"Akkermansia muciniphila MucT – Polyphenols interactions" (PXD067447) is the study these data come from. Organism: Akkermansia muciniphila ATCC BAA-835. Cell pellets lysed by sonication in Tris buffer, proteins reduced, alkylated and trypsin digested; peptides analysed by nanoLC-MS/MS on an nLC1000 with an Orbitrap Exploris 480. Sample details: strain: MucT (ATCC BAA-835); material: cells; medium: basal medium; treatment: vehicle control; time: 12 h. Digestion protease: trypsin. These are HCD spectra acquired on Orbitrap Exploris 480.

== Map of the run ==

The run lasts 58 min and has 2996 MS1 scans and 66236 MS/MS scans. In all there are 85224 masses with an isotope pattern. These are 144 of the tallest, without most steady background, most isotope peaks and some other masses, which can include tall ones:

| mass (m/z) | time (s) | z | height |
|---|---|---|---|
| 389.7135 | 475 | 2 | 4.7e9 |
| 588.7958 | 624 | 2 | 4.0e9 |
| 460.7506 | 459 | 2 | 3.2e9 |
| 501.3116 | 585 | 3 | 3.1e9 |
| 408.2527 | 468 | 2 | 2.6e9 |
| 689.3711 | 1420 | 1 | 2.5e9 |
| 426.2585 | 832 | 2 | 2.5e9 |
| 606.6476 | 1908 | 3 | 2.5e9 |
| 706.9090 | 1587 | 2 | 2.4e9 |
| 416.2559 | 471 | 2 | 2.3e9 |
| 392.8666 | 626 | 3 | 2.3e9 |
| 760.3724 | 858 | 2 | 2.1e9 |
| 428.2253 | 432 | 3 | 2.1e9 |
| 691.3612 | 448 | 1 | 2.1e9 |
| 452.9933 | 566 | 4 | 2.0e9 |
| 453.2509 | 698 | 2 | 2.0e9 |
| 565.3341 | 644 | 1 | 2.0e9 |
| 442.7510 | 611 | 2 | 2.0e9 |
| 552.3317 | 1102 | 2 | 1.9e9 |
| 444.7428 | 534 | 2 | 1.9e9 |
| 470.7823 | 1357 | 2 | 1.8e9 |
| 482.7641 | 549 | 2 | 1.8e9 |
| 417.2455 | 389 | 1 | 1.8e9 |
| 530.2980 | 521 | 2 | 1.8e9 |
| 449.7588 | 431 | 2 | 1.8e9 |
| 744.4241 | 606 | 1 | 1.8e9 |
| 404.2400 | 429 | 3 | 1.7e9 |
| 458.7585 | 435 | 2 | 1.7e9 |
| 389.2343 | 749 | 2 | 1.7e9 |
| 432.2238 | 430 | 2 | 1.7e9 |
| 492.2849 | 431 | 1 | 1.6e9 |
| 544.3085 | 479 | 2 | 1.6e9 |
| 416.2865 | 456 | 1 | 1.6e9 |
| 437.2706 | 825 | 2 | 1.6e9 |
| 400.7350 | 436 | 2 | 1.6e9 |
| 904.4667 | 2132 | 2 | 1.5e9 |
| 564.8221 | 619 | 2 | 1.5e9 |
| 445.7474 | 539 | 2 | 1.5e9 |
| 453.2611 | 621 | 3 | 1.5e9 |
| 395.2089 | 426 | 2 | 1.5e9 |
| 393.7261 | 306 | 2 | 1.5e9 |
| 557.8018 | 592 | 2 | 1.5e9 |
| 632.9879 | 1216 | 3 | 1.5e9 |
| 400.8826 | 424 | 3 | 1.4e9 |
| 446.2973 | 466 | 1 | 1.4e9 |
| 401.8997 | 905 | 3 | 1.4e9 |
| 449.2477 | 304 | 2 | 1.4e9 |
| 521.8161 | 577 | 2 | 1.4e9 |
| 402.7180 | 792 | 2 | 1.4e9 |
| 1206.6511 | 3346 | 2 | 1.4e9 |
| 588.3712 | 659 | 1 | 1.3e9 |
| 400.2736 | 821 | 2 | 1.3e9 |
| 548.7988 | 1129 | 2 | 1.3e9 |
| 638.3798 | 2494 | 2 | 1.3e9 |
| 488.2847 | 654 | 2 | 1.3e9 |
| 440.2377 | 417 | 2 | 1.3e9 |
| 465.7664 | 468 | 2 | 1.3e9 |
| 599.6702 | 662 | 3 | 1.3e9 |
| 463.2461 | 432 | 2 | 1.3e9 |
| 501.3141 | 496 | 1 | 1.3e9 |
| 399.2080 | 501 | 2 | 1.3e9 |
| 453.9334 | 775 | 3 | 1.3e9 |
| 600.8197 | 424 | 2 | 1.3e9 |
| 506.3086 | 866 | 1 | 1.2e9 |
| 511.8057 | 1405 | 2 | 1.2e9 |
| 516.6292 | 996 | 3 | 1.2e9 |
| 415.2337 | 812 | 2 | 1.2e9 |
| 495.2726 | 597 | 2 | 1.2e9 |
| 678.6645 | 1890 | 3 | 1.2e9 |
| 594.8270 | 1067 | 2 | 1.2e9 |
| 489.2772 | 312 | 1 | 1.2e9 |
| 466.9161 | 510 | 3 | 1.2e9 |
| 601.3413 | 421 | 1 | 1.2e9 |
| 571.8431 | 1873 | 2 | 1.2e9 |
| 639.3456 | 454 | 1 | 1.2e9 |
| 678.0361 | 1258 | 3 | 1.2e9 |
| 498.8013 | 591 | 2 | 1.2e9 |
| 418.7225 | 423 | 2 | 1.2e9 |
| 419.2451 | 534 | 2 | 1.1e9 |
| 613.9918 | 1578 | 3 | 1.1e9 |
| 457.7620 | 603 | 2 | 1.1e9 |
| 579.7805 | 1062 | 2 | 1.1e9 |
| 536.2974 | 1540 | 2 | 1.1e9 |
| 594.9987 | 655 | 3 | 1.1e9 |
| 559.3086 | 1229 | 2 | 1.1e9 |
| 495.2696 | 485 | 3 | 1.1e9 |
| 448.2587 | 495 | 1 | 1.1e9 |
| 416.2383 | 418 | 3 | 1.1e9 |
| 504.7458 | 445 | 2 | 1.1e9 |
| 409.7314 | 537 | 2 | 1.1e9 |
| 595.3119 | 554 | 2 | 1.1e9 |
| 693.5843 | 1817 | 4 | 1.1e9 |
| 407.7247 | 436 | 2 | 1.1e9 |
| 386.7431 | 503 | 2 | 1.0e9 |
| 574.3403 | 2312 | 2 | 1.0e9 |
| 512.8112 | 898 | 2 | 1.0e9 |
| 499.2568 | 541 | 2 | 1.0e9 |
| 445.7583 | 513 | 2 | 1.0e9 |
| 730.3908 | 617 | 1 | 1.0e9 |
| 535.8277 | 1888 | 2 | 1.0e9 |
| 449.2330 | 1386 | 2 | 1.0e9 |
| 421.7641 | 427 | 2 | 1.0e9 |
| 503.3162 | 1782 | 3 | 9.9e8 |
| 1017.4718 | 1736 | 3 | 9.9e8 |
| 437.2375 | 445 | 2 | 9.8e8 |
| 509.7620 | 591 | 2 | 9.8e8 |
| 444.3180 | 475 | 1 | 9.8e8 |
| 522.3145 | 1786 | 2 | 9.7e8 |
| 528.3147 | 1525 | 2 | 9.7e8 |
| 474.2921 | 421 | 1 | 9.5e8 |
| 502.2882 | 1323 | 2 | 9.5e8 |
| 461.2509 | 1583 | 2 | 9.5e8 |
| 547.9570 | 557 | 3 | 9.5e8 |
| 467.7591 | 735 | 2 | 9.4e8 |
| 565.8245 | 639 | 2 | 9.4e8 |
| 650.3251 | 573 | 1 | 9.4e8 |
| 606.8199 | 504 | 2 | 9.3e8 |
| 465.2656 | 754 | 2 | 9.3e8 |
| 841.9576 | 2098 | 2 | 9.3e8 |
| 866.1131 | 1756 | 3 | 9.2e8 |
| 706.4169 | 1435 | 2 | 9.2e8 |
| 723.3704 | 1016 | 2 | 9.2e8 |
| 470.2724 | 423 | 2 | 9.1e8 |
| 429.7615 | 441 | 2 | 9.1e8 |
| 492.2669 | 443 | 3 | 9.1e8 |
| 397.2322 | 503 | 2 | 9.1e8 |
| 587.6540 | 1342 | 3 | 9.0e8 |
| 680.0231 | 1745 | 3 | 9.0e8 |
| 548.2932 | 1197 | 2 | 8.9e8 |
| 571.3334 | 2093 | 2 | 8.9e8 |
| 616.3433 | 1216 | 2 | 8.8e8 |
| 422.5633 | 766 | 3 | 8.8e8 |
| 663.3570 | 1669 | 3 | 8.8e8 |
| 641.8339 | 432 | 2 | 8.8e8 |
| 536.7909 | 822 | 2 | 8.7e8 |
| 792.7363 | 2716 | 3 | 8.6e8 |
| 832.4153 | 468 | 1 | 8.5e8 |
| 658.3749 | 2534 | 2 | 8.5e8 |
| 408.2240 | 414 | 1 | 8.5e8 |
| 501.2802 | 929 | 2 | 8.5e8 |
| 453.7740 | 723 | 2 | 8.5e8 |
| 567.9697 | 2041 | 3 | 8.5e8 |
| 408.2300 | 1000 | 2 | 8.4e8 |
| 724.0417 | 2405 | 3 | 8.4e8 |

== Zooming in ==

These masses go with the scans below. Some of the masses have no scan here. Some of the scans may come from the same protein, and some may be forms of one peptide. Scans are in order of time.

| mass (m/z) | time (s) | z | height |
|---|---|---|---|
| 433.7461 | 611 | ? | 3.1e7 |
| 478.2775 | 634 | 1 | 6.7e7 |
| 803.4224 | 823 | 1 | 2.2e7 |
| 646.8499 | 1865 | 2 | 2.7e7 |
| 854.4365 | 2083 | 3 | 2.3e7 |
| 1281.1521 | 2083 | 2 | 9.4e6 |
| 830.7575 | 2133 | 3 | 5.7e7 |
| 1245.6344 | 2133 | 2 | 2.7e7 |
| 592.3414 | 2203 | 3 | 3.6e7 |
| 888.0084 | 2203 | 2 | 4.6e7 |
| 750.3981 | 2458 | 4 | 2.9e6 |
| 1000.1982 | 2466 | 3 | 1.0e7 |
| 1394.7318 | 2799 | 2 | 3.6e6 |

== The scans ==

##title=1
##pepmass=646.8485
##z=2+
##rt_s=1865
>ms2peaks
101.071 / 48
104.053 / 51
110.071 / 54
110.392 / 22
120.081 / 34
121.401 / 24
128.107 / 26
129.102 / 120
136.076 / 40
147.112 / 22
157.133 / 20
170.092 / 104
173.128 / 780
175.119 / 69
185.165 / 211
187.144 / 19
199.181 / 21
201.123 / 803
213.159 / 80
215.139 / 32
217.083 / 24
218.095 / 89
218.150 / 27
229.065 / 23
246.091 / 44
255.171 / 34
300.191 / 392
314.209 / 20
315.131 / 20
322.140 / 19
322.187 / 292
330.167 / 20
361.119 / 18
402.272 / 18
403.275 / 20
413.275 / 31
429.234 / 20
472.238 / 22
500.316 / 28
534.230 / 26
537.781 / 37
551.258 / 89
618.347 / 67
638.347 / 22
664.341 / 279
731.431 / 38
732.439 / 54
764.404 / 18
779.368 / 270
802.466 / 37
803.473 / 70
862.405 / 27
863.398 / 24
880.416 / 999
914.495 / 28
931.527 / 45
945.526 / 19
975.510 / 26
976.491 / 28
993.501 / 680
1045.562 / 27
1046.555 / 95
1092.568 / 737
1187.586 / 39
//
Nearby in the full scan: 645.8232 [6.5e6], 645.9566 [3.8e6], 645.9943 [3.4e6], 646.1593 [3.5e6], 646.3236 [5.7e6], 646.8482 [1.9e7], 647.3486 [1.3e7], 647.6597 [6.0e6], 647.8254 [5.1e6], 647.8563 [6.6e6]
Explained peaks: 120.081 (imm(F)); 173.128 (a2); 175.119 (y1); 185.165 (internal VI-CO); 187.144 (internal IT-CO); 201.123 (b2); 213.159 (internal VI); 215.139 (internal IT); 217.083 (internal TD); 300.191 (b3); 314.209 (internal VIT); 322.187 (y2); 330.167 (internal ITD); 413.275 (b4); 429.234 (internal VITD); 534.230 (y4-NH3); 537.781 (y9-H2O^2); 551.258 (y4); 664.341 (y5); 779.368 (y6); 862.405 (y7-H2O); 880.416 (y7); 993.501 (y8); 1092.568 (y9)
Best candidate: TVVITDINDFR
Assignment confidence: 0.99
From: L-threonine 3-dehydrogenase (tdh, B2UMC7)

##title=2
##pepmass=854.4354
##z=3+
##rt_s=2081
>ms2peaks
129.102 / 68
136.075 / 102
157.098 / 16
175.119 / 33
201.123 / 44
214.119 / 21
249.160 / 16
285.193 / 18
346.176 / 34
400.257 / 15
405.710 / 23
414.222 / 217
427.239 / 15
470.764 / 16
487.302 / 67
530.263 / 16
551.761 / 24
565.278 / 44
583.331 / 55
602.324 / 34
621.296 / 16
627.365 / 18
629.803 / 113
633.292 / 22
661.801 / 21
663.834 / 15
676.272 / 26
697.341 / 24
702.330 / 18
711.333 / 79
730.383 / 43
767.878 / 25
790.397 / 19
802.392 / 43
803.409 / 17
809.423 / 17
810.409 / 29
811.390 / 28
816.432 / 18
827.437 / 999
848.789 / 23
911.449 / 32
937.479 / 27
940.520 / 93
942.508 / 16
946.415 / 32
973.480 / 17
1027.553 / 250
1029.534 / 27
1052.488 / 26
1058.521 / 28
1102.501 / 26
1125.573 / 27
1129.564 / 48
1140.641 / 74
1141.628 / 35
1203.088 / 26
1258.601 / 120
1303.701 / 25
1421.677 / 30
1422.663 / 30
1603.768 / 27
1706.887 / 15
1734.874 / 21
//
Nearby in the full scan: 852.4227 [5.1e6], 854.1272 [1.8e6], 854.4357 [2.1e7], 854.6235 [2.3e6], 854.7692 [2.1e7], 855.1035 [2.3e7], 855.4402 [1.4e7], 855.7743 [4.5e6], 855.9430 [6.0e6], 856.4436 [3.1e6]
Explained peaks: 129.102 (a2); 136.075 (imm(Y)); 157.098 (b2); 175.119 (y1); 201.123 (internal LS); 214.119 (b3); 405.710 (y7-NH3^2); 414.222 (y7^2); 427.239 (internal GVNR); 470.764 (y8^2); 487.302 (y4); 565.278 (b11^2); 583.331 (b6); 602.324 (y5); 621.296 (b12-NH3^2); 629.803 (b12^2); 676.272 (internal PGC[+71.0371]FAE); 702.330 (b13-H2O^2); 711.333 (b13^2); 730.383 (y6); 767.878 (b14^2); 802.392 (b15-H2O^2); 809.423 (y7-H2O); 810.409 (y7-NH3); 811.390 (b15^2); 827.437 (y7); 911.449 (b9); 940.520 (y8); 1027.553 (y9); 1058.521 (b10); 1129.564 (b11); 1140.641 (y10); 1258.601 (b12); 1303.701 (y11); 1421.677 (b13); 1603.768 (b15-H2O); 1734.874 (b16)
Best candidate: GVGVNRPGC[+71.0371]FAEYLSIPQDNVVR
Assignment confidence: 0.70
From: L-threonine 3-dehydrogenase (tdh, B2UMC7), if the peptide is right

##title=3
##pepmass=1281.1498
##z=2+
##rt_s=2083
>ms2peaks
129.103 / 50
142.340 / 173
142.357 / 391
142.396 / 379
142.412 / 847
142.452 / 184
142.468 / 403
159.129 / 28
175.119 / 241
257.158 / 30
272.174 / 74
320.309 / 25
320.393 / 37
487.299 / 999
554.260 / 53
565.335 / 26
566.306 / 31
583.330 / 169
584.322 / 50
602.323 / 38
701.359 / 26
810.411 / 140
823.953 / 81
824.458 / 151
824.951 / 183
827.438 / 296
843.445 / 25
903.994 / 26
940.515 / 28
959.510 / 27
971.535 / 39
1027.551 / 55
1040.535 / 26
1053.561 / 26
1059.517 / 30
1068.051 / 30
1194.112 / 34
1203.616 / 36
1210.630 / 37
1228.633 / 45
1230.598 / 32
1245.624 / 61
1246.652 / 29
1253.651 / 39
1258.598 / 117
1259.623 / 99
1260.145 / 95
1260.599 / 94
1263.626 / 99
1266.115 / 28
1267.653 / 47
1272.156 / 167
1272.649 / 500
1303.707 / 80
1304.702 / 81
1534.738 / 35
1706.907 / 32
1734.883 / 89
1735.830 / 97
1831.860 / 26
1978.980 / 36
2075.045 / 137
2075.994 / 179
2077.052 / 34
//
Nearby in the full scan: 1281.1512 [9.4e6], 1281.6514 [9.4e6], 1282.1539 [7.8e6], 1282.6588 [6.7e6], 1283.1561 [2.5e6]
Explained peaks: 129.103 (a2); 175.119 (y1); 257.158 (y2-NH3); 487.299 (y4); 554.260 (internal PQDNV); 566.306 (b6-NH3); 583.330 (b6); 584.322 (y5-H2O); 602.323 (y5); 810.411 (y7-NH3); 827.438 (y7); 940.515 (y8); 1027.551 (y9); 1059.517 (y18-NH3^2); 1068.051 (y18^2); 1194.112 (b22^2); 1230.598 (a12); 1258.598 (b12); 1272.156 (prec-H2O^2); 1272.649 (prec-NH3^2); 1303.707 (y11); 1304.702 (y11 M+1); 1534.738 (b14); 1734.883 (b16); 1978.980 (y17)
Best candidate: GVGVNRPGC[+71.0371]FAEYLSIPQDNVVR
Assignment confidence: 0.35
From: L-threonine 3-dehydrogenase (tdh, B2UMC7), if the peptide is right

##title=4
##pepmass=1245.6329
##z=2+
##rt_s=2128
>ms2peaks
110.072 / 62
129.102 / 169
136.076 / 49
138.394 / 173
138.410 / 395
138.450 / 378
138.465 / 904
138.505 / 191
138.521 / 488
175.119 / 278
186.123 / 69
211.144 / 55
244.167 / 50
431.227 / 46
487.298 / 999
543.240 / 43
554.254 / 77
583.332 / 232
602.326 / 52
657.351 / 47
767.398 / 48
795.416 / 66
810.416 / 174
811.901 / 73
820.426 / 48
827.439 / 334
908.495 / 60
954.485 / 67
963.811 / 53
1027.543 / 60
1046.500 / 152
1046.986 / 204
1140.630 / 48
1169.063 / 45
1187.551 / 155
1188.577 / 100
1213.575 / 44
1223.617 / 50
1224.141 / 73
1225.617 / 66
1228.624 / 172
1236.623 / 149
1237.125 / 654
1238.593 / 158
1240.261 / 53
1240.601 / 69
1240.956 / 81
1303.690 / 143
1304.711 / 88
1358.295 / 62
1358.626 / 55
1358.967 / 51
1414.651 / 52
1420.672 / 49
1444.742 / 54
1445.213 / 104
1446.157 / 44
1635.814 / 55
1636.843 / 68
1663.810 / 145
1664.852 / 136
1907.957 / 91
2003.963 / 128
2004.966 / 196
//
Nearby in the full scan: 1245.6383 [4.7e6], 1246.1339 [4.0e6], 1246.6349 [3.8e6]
Explained peaks: 129.102 (a2); 136.076 (imm(Y)); 175.119 (y1); 186.123 (a3); 211.144 (internal IP); 487.298 (y4); 554.254 (internal PQDNV); 583.332 (b6); 602.326 (y5); 810.416 (y7-NH3); 827.439 (y7); 954.485 (y17^2); 1027.543 (y9); 1140.630 (y10); 1187.551 (b12); 1236.623 (prec-H2O^2); 1237.125 (prec-NH3^2); 1303.690 (y11); 1663.810 (b16); 1907.957 (y17); 2003.963 (b19); 2004.966 (b19 M+1)
Best candidate: GVGVNRPGCFAEYLSIPQDNVVR
Assignment confidence: 0.90
From: L-threonine 3-dehydrogenase (tdh, B2UMC7)

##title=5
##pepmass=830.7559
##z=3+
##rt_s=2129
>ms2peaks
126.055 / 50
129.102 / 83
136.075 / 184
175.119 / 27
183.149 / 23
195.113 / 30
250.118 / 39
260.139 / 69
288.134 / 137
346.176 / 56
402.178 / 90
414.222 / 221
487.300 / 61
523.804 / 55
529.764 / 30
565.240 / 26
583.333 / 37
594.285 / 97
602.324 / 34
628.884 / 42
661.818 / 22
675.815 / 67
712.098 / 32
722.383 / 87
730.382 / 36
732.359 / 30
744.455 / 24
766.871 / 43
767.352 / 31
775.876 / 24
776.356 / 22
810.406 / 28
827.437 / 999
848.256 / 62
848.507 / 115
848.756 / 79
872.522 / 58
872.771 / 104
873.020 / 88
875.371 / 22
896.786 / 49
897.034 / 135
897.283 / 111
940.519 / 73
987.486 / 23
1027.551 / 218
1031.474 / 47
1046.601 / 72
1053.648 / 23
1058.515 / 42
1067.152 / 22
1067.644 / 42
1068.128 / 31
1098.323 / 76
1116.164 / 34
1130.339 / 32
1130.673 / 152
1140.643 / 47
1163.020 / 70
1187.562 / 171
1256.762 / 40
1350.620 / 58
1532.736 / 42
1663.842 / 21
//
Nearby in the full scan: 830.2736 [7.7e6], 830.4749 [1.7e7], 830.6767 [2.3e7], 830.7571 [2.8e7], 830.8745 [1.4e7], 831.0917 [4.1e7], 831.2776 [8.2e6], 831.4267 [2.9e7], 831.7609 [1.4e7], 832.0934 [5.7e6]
Same neutral mass as scan 4, at another charge and at about the same time. Shared peaks include scan 4's b12, b16, y1, y4, y5, y7, y9 and y10.
Explained peaks: 129.102 (a2); 136.075 (imm(Y)); 175.119 (y1); 414.222 (y7^2); 487.300 (y4); 529.764 (b11^2); 583.333 (b6); 594.285 (b12^2); 602.324 (y5); 675.815 (b13^2); 730.382 (y6); 732.359 (b14^2); 766.871 (b15-H2O^2); 767.352 (b15-NH3^2); 775.876 (b15^2); 810.406 (y7-NH3); 827.437 (y7); 940.519 (y8); 987.486 (b10); 1027.551 (y9); 1058.515 (b11); 1140.643 (y10); 1187.562 (b12); 1350.620 (b13); 1532.736 (b15-H2O); 1663.842 (b16)
Best candidate: GVGVNRPGCFAEYLSIPQDNVVR
Assignment confidence: 0.99
From: L-threonine 3-dehydrogenase (tdh, B2UMC7)
Probably mixed in: TWNYPPPPVIIRPQPPPPRPVPPSPIPLPVKPSLYRS (5+), giving 288.134 (b2); 402.178 (b3); 565.240 (b4); 722.383 (y6); 1046.601 (y9)

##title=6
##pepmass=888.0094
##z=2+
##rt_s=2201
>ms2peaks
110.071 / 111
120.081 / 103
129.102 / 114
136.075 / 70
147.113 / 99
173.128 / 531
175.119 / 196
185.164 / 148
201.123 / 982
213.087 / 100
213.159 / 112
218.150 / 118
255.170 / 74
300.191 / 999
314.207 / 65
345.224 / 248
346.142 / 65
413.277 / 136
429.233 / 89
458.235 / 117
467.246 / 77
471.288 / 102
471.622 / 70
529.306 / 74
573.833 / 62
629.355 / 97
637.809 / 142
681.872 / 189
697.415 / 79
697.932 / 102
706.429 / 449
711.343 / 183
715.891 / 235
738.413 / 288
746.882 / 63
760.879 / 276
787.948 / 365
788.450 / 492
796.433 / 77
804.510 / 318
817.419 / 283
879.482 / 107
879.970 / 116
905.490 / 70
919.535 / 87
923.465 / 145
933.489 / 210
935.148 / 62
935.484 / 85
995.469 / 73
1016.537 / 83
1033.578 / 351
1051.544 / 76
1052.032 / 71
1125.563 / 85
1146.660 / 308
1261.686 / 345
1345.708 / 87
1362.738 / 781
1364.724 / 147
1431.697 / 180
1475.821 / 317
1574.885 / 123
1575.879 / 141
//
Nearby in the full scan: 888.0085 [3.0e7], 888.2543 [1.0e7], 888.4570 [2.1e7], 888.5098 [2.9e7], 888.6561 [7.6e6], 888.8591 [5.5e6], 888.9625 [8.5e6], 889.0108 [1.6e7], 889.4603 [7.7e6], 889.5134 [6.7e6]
Against scan 1, the neutral mass is about 482.32 Da heavier. The peaks in common include scan 1's b2, b3 and b4. Shifted by that mass: that scan's y2 to 804.510 (y7 here), y4 to 1033.578 (y9 here), y5 to 1146.660 (y10 here), y6 to 1261.686 (y11 here), y7 to 1362.738 (y12 here).
Explained peaks: 120.081 (imm(F)); 129.102 (y1-H2O); 147.113 (y1); 173.128 (a2); 185.164 (internal VI-CO); 201.123 (b2); 213.159 (internal VI); 218.150 (y2); 300.191 (b3); 314.207 (y3-NH3); 413.277 (b4); 429.233 (internal VITD); 573.833 (y10^2); 629.355 (b6); 681.872 (y12^2); 738.413 (y13^2); 787.948 (y14^2); 788.450 (y14^2 M+1); 804.510 (y7); 919.535 (y8); 1033.578 (y9); 1146.660 (y10); 1261.686 (y11); 1345.708 (y12-NH3); 1362.738 (y12); 1475.821 (y13); 1574.885 (y14); 1575.879 (y14 M+1)
Best candidate: TVVITDINDFRLGLAK
Assignment confidence: 0.99
From: L-threonine 3-dehydrogenase (tdh, B2UMC7)

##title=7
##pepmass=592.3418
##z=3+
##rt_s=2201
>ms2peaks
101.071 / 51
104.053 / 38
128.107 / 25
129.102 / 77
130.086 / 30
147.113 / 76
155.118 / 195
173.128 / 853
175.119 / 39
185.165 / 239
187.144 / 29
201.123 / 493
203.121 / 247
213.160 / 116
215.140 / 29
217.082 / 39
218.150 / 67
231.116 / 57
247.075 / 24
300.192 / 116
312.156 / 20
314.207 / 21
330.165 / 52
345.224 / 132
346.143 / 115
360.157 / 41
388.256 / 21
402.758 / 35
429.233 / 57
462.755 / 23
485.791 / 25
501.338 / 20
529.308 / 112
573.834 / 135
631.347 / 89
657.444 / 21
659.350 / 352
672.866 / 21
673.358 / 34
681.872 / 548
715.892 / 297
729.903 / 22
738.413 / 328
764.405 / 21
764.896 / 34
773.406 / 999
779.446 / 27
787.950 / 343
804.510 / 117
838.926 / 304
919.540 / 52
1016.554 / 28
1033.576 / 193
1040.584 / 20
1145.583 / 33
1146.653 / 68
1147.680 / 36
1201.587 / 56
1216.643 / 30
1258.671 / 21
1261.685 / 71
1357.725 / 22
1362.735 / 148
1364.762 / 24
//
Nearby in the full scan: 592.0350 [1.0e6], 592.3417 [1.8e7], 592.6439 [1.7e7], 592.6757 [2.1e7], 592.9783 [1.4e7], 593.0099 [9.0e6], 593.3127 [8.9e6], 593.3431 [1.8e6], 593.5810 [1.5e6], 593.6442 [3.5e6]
Same neutral mass as scan 6, at another charge and at about the same time. Shared peaks include that scan's y9, y10, y10^2, y11, y12, y12^2, y13^2 and y14^2.
Explained peaks: 129.102 (y1-H2O); 130.086 (y1-NH3); 147.113 (y1); 173.128 (a2); 185.165 (internal VI-CO); 187.144 (internal IT-CO); 201.123 (b2); 213.160 (internal VI); 215.140 (internal IT); 217.082 (internal TD); 218.150 (y2); 300.192 (b3); 312.156 (internal ITD-H2O); 314.207 (y3-NH3); 330.165 (internal ITD); 388.256 (y4); 402.758 (y7^2); 429.233 (internal VITD); 501.338 (y5); 573.834 (y10^2); 631.347 (y11^2); 657.444 (y6); 672.866 (y12-H2O^2); 673.358 (y12-NH3^2); 681.872 (y12^2); 729.903 (y13-NH3^2); 738.413 (y13^2); 787.950 (y14^2); 804.510 (y7); 919.540 (y8); 1016.554 (y9-NH3); 1033.576 (y9); 1146.653 (y10); 1261.685 (y11); 1362.735 (y12)
Best candidate: TVVITDINDFRLGLAK
Assignment confidence: 0.99
From: L-threonine 3-dehydrogenase (tdh, B2UMC7)

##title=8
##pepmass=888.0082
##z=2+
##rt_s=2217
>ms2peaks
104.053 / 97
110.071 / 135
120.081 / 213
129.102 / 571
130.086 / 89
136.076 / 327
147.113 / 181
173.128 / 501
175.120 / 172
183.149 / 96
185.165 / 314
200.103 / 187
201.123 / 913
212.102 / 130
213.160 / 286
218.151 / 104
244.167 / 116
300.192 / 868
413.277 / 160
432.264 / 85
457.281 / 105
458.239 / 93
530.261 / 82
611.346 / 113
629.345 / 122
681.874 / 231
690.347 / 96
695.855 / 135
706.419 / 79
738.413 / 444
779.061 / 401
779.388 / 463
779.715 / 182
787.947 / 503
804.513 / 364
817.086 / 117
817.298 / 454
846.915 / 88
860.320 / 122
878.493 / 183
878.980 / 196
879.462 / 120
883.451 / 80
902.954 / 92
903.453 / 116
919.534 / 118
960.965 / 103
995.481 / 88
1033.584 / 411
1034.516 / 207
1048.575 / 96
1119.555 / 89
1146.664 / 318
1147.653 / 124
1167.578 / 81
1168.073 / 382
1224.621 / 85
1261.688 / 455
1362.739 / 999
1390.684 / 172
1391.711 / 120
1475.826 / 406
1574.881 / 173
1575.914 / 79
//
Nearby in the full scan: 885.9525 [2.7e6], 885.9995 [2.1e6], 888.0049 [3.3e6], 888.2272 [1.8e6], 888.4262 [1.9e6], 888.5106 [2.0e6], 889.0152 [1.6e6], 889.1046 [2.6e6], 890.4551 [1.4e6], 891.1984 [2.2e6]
Same neutral mass as scan 7, at another charge and at about the same time. The peaks in common include scan 7's y8, y9, y10, y11, y12, y12^2, y13^2 and y14^2.
Explained peaks: 120.081 (imm(F)); 129.102 (y1-H2O); 130.086 (y1-NH3); 147.113 (y1); 173.128 (a2); 185.165 (internal VI-CO); 201.123 (b2); 213.160 (internal VI); 218.151 (y2); 300.192 (b3); 413.277 (b4); 611.346 (b6-H2O); 629.345 (b6); 681.874 (y12^2); 738.413 (y13^2); 787.947 (y14^2); 804.513 (y7); 919.534 (y8); 1033.584 (y9); 1146.664 (y10); 1261.688 (y11); 1362.739 (y12); 1475.826 (y13); 1574.881 (y14)
Best candidate: TVVITDINDFRLGLAK
Assignment confidence: 0.99
From: L-threonine 3-dehydrogenase (tdh, B2UMC7)

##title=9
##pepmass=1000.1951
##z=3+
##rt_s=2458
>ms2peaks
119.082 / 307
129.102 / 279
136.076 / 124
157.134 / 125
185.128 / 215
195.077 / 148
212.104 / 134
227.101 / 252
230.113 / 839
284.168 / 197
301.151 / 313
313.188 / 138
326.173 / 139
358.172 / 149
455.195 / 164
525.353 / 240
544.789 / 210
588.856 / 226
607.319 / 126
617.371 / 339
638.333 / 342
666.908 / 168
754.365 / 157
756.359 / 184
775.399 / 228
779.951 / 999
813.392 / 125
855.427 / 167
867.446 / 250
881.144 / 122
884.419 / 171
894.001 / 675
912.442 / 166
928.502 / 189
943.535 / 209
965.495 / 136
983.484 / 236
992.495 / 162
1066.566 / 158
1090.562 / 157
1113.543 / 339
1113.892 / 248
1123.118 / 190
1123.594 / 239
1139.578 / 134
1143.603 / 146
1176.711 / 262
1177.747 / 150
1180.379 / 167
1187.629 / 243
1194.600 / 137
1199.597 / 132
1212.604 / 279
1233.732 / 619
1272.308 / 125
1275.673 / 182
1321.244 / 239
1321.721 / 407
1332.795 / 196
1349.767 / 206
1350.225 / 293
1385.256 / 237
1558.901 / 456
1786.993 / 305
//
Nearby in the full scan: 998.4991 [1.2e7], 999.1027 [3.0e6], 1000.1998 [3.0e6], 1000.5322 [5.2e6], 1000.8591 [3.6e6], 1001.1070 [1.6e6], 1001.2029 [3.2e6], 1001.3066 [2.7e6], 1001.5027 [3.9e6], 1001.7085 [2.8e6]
Explained peaks: 129.102 (y1-H2O); 212.104 (b2-H2O); 227.101 (internal PE); 230.113 (b2); 284.168 (y2); 301.151 (b3); 326.173 (internal PEV); 358.172 (b4); 455.195 (internal PMPE); 525.353 (y4); 588.856 (y10^2); 607.319 (b7-H2O); 617.371 (y11^2); 666.908 (y12^2); 754.365 (b8); 779.951 (y14^2); 867.446 (b9); 894.001 (y16^2); 943.535 (y17^2); 1066.566 (y19^2); 1113.543 (b11); 1123.118 (y20^2); 1176.711 (y10); 1187.629 (y21^2); 1194.600 (b12-H2O); 1212.604 (b12); 1233.732 (y11); 1332.795 (y12); 1385.256 (y26^2); 1558.901 (y14); 1786.993 (y16)
Best candidate: TQAGPGLELMDVPMPEVGPNDVLIKIHK
Assignment confidence: 0.99
From: L-threonine 3-dehydrogenase (tdh, B2UMC7)

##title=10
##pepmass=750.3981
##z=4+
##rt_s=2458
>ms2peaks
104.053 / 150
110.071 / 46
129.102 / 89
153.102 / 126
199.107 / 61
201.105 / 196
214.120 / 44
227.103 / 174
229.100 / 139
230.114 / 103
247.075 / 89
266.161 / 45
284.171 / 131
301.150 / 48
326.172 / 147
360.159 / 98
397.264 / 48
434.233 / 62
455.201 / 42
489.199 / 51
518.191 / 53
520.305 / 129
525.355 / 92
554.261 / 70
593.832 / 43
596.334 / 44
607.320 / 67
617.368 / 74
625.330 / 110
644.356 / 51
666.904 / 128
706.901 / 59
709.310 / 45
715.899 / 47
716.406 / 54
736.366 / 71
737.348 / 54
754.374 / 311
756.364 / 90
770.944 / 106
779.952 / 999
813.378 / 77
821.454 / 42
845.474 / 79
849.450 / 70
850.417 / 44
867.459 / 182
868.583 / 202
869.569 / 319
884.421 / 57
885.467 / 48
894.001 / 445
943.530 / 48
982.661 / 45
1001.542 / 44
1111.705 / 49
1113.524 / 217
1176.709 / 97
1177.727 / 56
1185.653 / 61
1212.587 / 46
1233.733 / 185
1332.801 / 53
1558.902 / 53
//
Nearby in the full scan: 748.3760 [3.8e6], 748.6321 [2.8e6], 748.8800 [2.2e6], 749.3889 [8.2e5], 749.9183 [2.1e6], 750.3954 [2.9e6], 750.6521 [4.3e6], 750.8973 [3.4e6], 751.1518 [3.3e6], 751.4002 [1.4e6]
The same neutral mass as scan 9, at another charge and at about the same time. Recurring here: scan 9's y11, y11^2, y12, y12^2, y14, y14^2, y16^2 and y17^2.
Explained peaks: 104.053 (imm(M)); 110.071 (imm(H)); 129.102 (y1-H2O); 199.107 (internal PE-CO); 201.105 (internal PM-CO); 227.103 (internal PE); 229.100 (internal PM); 230.114 (b2); 247.075 (internal MD); 266.161 (y2-H2O); 284.171 (y2); 301.150 (b3); 326.172 (internal PEV); 360.159 (internal LMD); 489.199 (internal ELMD); 520.305 (y14^3); 525.355 (y4); 554.261 (internal PMPEV); 596.334 (y16^3); 607.320 (b7-H2O); 617.368 (y11^2); 625.330 (b7); 666.904 (y12^2); 736.366 (b8-H2O); 737.348 (b8-NH3); 754.374 (b8); 770.944 (y14-H2O^2); 779.952 (y14^2); 845.474 (y15^2); 849.450 (b9-H2O); 867.459 (b9); 894.001 (y16^2); 943.530 (y17^2); 1113.524 (b11); 1176.709 (y10); 1212.587 (b12); 1233.733 (y11); 1332.801 (y12); 1558.902 (y14)
Best candidate: TQAGPGLELMDVPMPEVGPNDVLIKIHK
Assignment confidence: 0.99
From: L-threonine 3-dehydrogenase (tdh, B2UMC7)

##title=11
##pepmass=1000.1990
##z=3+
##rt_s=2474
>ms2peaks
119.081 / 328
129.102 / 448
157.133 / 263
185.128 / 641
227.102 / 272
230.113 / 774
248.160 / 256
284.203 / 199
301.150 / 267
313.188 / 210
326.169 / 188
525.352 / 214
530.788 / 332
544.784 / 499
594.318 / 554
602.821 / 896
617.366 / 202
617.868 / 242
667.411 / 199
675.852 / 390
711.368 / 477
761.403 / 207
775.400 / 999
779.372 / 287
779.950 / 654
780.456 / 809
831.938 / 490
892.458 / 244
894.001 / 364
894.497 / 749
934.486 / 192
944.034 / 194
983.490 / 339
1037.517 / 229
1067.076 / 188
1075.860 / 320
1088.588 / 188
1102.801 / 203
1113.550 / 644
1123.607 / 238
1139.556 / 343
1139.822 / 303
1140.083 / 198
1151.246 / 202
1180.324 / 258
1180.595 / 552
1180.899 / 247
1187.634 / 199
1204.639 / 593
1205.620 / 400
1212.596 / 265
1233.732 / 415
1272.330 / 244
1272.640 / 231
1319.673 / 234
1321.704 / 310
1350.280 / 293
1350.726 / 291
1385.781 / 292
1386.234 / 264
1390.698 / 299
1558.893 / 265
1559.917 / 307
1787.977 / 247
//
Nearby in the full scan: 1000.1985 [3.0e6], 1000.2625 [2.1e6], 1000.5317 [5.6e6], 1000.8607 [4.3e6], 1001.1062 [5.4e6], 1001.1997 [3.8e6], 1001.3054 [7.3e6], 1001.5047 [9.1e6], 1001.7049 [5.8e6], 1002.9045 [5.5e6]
The same precursor as scan 9 and at about the same time. Recurring here: that scan's b12, y4, y11, y11^2, y14, y14^2, y16^2 and y21^2.
Explained peaks: 129.102 (y1-H2O); 230.113 (b2); 301.150 (b3); 525.352 (y4); 617.366 (y11^2); 617.868 (y11^2 M+1); 779.950 (y14^2); 780.456 (y14^2 M+1); 894.001 (y16^2); 894.497 (y16^2 M+1); 1187.634 (y21^2); 1212.596 (b12); 1233.732 (y11); 1558.893 (y14)
Best candidate: TQAGPGLELMDVPMPEVGPNDVLIKIHK
Assignment confidence: 0.90
From: L-threonine 3-dehydrogenase (tdh, B2UMC7)

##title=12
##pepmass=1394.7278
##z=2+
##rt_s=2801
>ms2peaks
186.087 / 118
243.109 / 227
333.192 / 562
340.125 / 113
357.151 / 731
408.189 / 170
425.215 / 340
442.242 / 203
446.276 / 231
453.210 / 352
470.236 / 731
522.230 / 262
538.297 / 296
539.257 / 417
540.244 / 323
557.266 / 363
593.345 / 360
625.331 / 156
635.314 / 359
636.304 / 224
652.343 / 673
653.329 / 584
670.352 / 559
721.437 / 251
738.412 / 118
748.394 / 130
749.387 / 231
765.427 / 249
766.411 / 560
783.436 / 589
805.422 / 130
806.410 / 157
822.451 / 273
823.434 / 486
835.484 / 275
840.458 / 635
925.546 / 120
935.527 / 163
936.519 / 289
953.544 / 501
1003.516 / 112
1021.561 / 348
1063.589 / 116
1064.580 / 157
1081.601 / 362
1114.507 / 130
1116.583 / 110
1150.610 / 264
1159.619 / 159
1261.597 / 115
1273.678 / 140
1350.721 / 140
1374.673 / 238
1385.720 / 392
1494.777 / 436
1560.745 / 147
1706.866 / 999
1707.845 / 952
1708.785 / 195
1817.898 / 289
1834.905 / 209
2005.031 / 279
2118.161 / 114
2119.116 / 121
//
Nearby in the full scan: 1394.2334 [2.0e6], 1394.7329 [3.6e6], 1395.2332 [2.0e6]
Explained peaks: 186.087 (internal AN); 243.109 (b3); 333.192 (y2); 340.125 (b4-NH3); 357.151 (b4); 442.242 (a5); 446.276 (y3); 453.210 (b5-NH3); 470.236 (b5); 539.257 (b6-H2O); 540.244 (b6-NH3); 557.266 (b6); 593.345 (y4); 652.343 (b7-H2O); 653.329 (b7-NH3); 670.352 (b7); 721.437 (y5); 765.427 (b8-H2O); 766.411 (b8-NH3); 783.436 (b8); 822.451 (b9-H2O); 823.434 (b9-NH3); 835.484 (y6); 840.458 (b9); 925.546 (a10); 935.527 (b10-H2O); 936.519 (b10-NH3); 953.544 (b10); 1021.561 (y7); 1063.589 (b11-H2O); 1064.580 (b11-NH3); 1081.601 (b11); 1150.610 (y8); 1159.619 (y20^2); 1385.720 (prec-NH3^2); 1494.777 (y12); 1706.866 (y14); 1817.898 (y15-NH3); 1834.905 (y15); 2005.031 (y17)
Best candidate: NGANISLLGIQPDGSSIEWNKFIWK via the M+1 peak
Assignment confidence: 0.98
From: L-threonine 3-dehydrogenase (tdh, B2UMC7)

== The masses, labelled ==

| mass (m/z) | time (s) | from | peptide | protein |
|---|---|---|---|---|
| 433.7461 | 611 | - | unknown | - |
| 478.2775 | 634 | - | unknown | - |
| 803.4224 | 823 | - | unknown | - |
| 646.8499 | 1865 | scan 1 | TVVITDINDFR | tdh |
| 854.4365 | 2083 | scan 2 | GVGVNRPGC[+71.0371]FAEYLSIPQDNVVR (uncertain) | tdh, if the peptide is right |
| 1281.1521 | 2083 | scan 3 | GVGVNRPGC[+71.0371]FAEYLSIPQDNVVR (only a guess) | tdh, if the peptide is right |
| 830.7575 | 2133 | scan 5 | GVGVNRPGCFAEYLSIPQDNVVR | tdh |
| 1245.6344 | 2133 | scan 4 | GVGVNRPGCFAEYLSIPQDNVVR | tdh |
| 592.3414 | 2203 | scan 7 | TVVITDINDFRLGLAK | tdh |
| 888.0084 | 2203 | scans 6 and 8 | TVVITDINDFRLGLAK | tdh |
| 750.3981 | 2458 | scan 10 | TQAGPGLELMDVPMPEVGPNDVLIKIHK | tdh |
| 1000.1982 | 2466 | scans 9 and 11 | TQAGPGLELMDVPMPEVGPNDVLIKIHK | tdh |
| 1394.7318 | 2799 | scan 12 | NGANISLLGIQPDGSSIEWNKFIWK via the M+1 peak | tdh |

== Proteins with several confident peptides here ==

- Scans 1, 4, 5, 6, 7, 8, 9, 10, 11 and 12: 5 peptides of L-threonine 3-dehydrogenase (tdh, B2UMC7). These scans cover residues 10-37, 115-137, 193-208 and 258-282 of its 345 residues. Scans 2 and 3 may belong here too.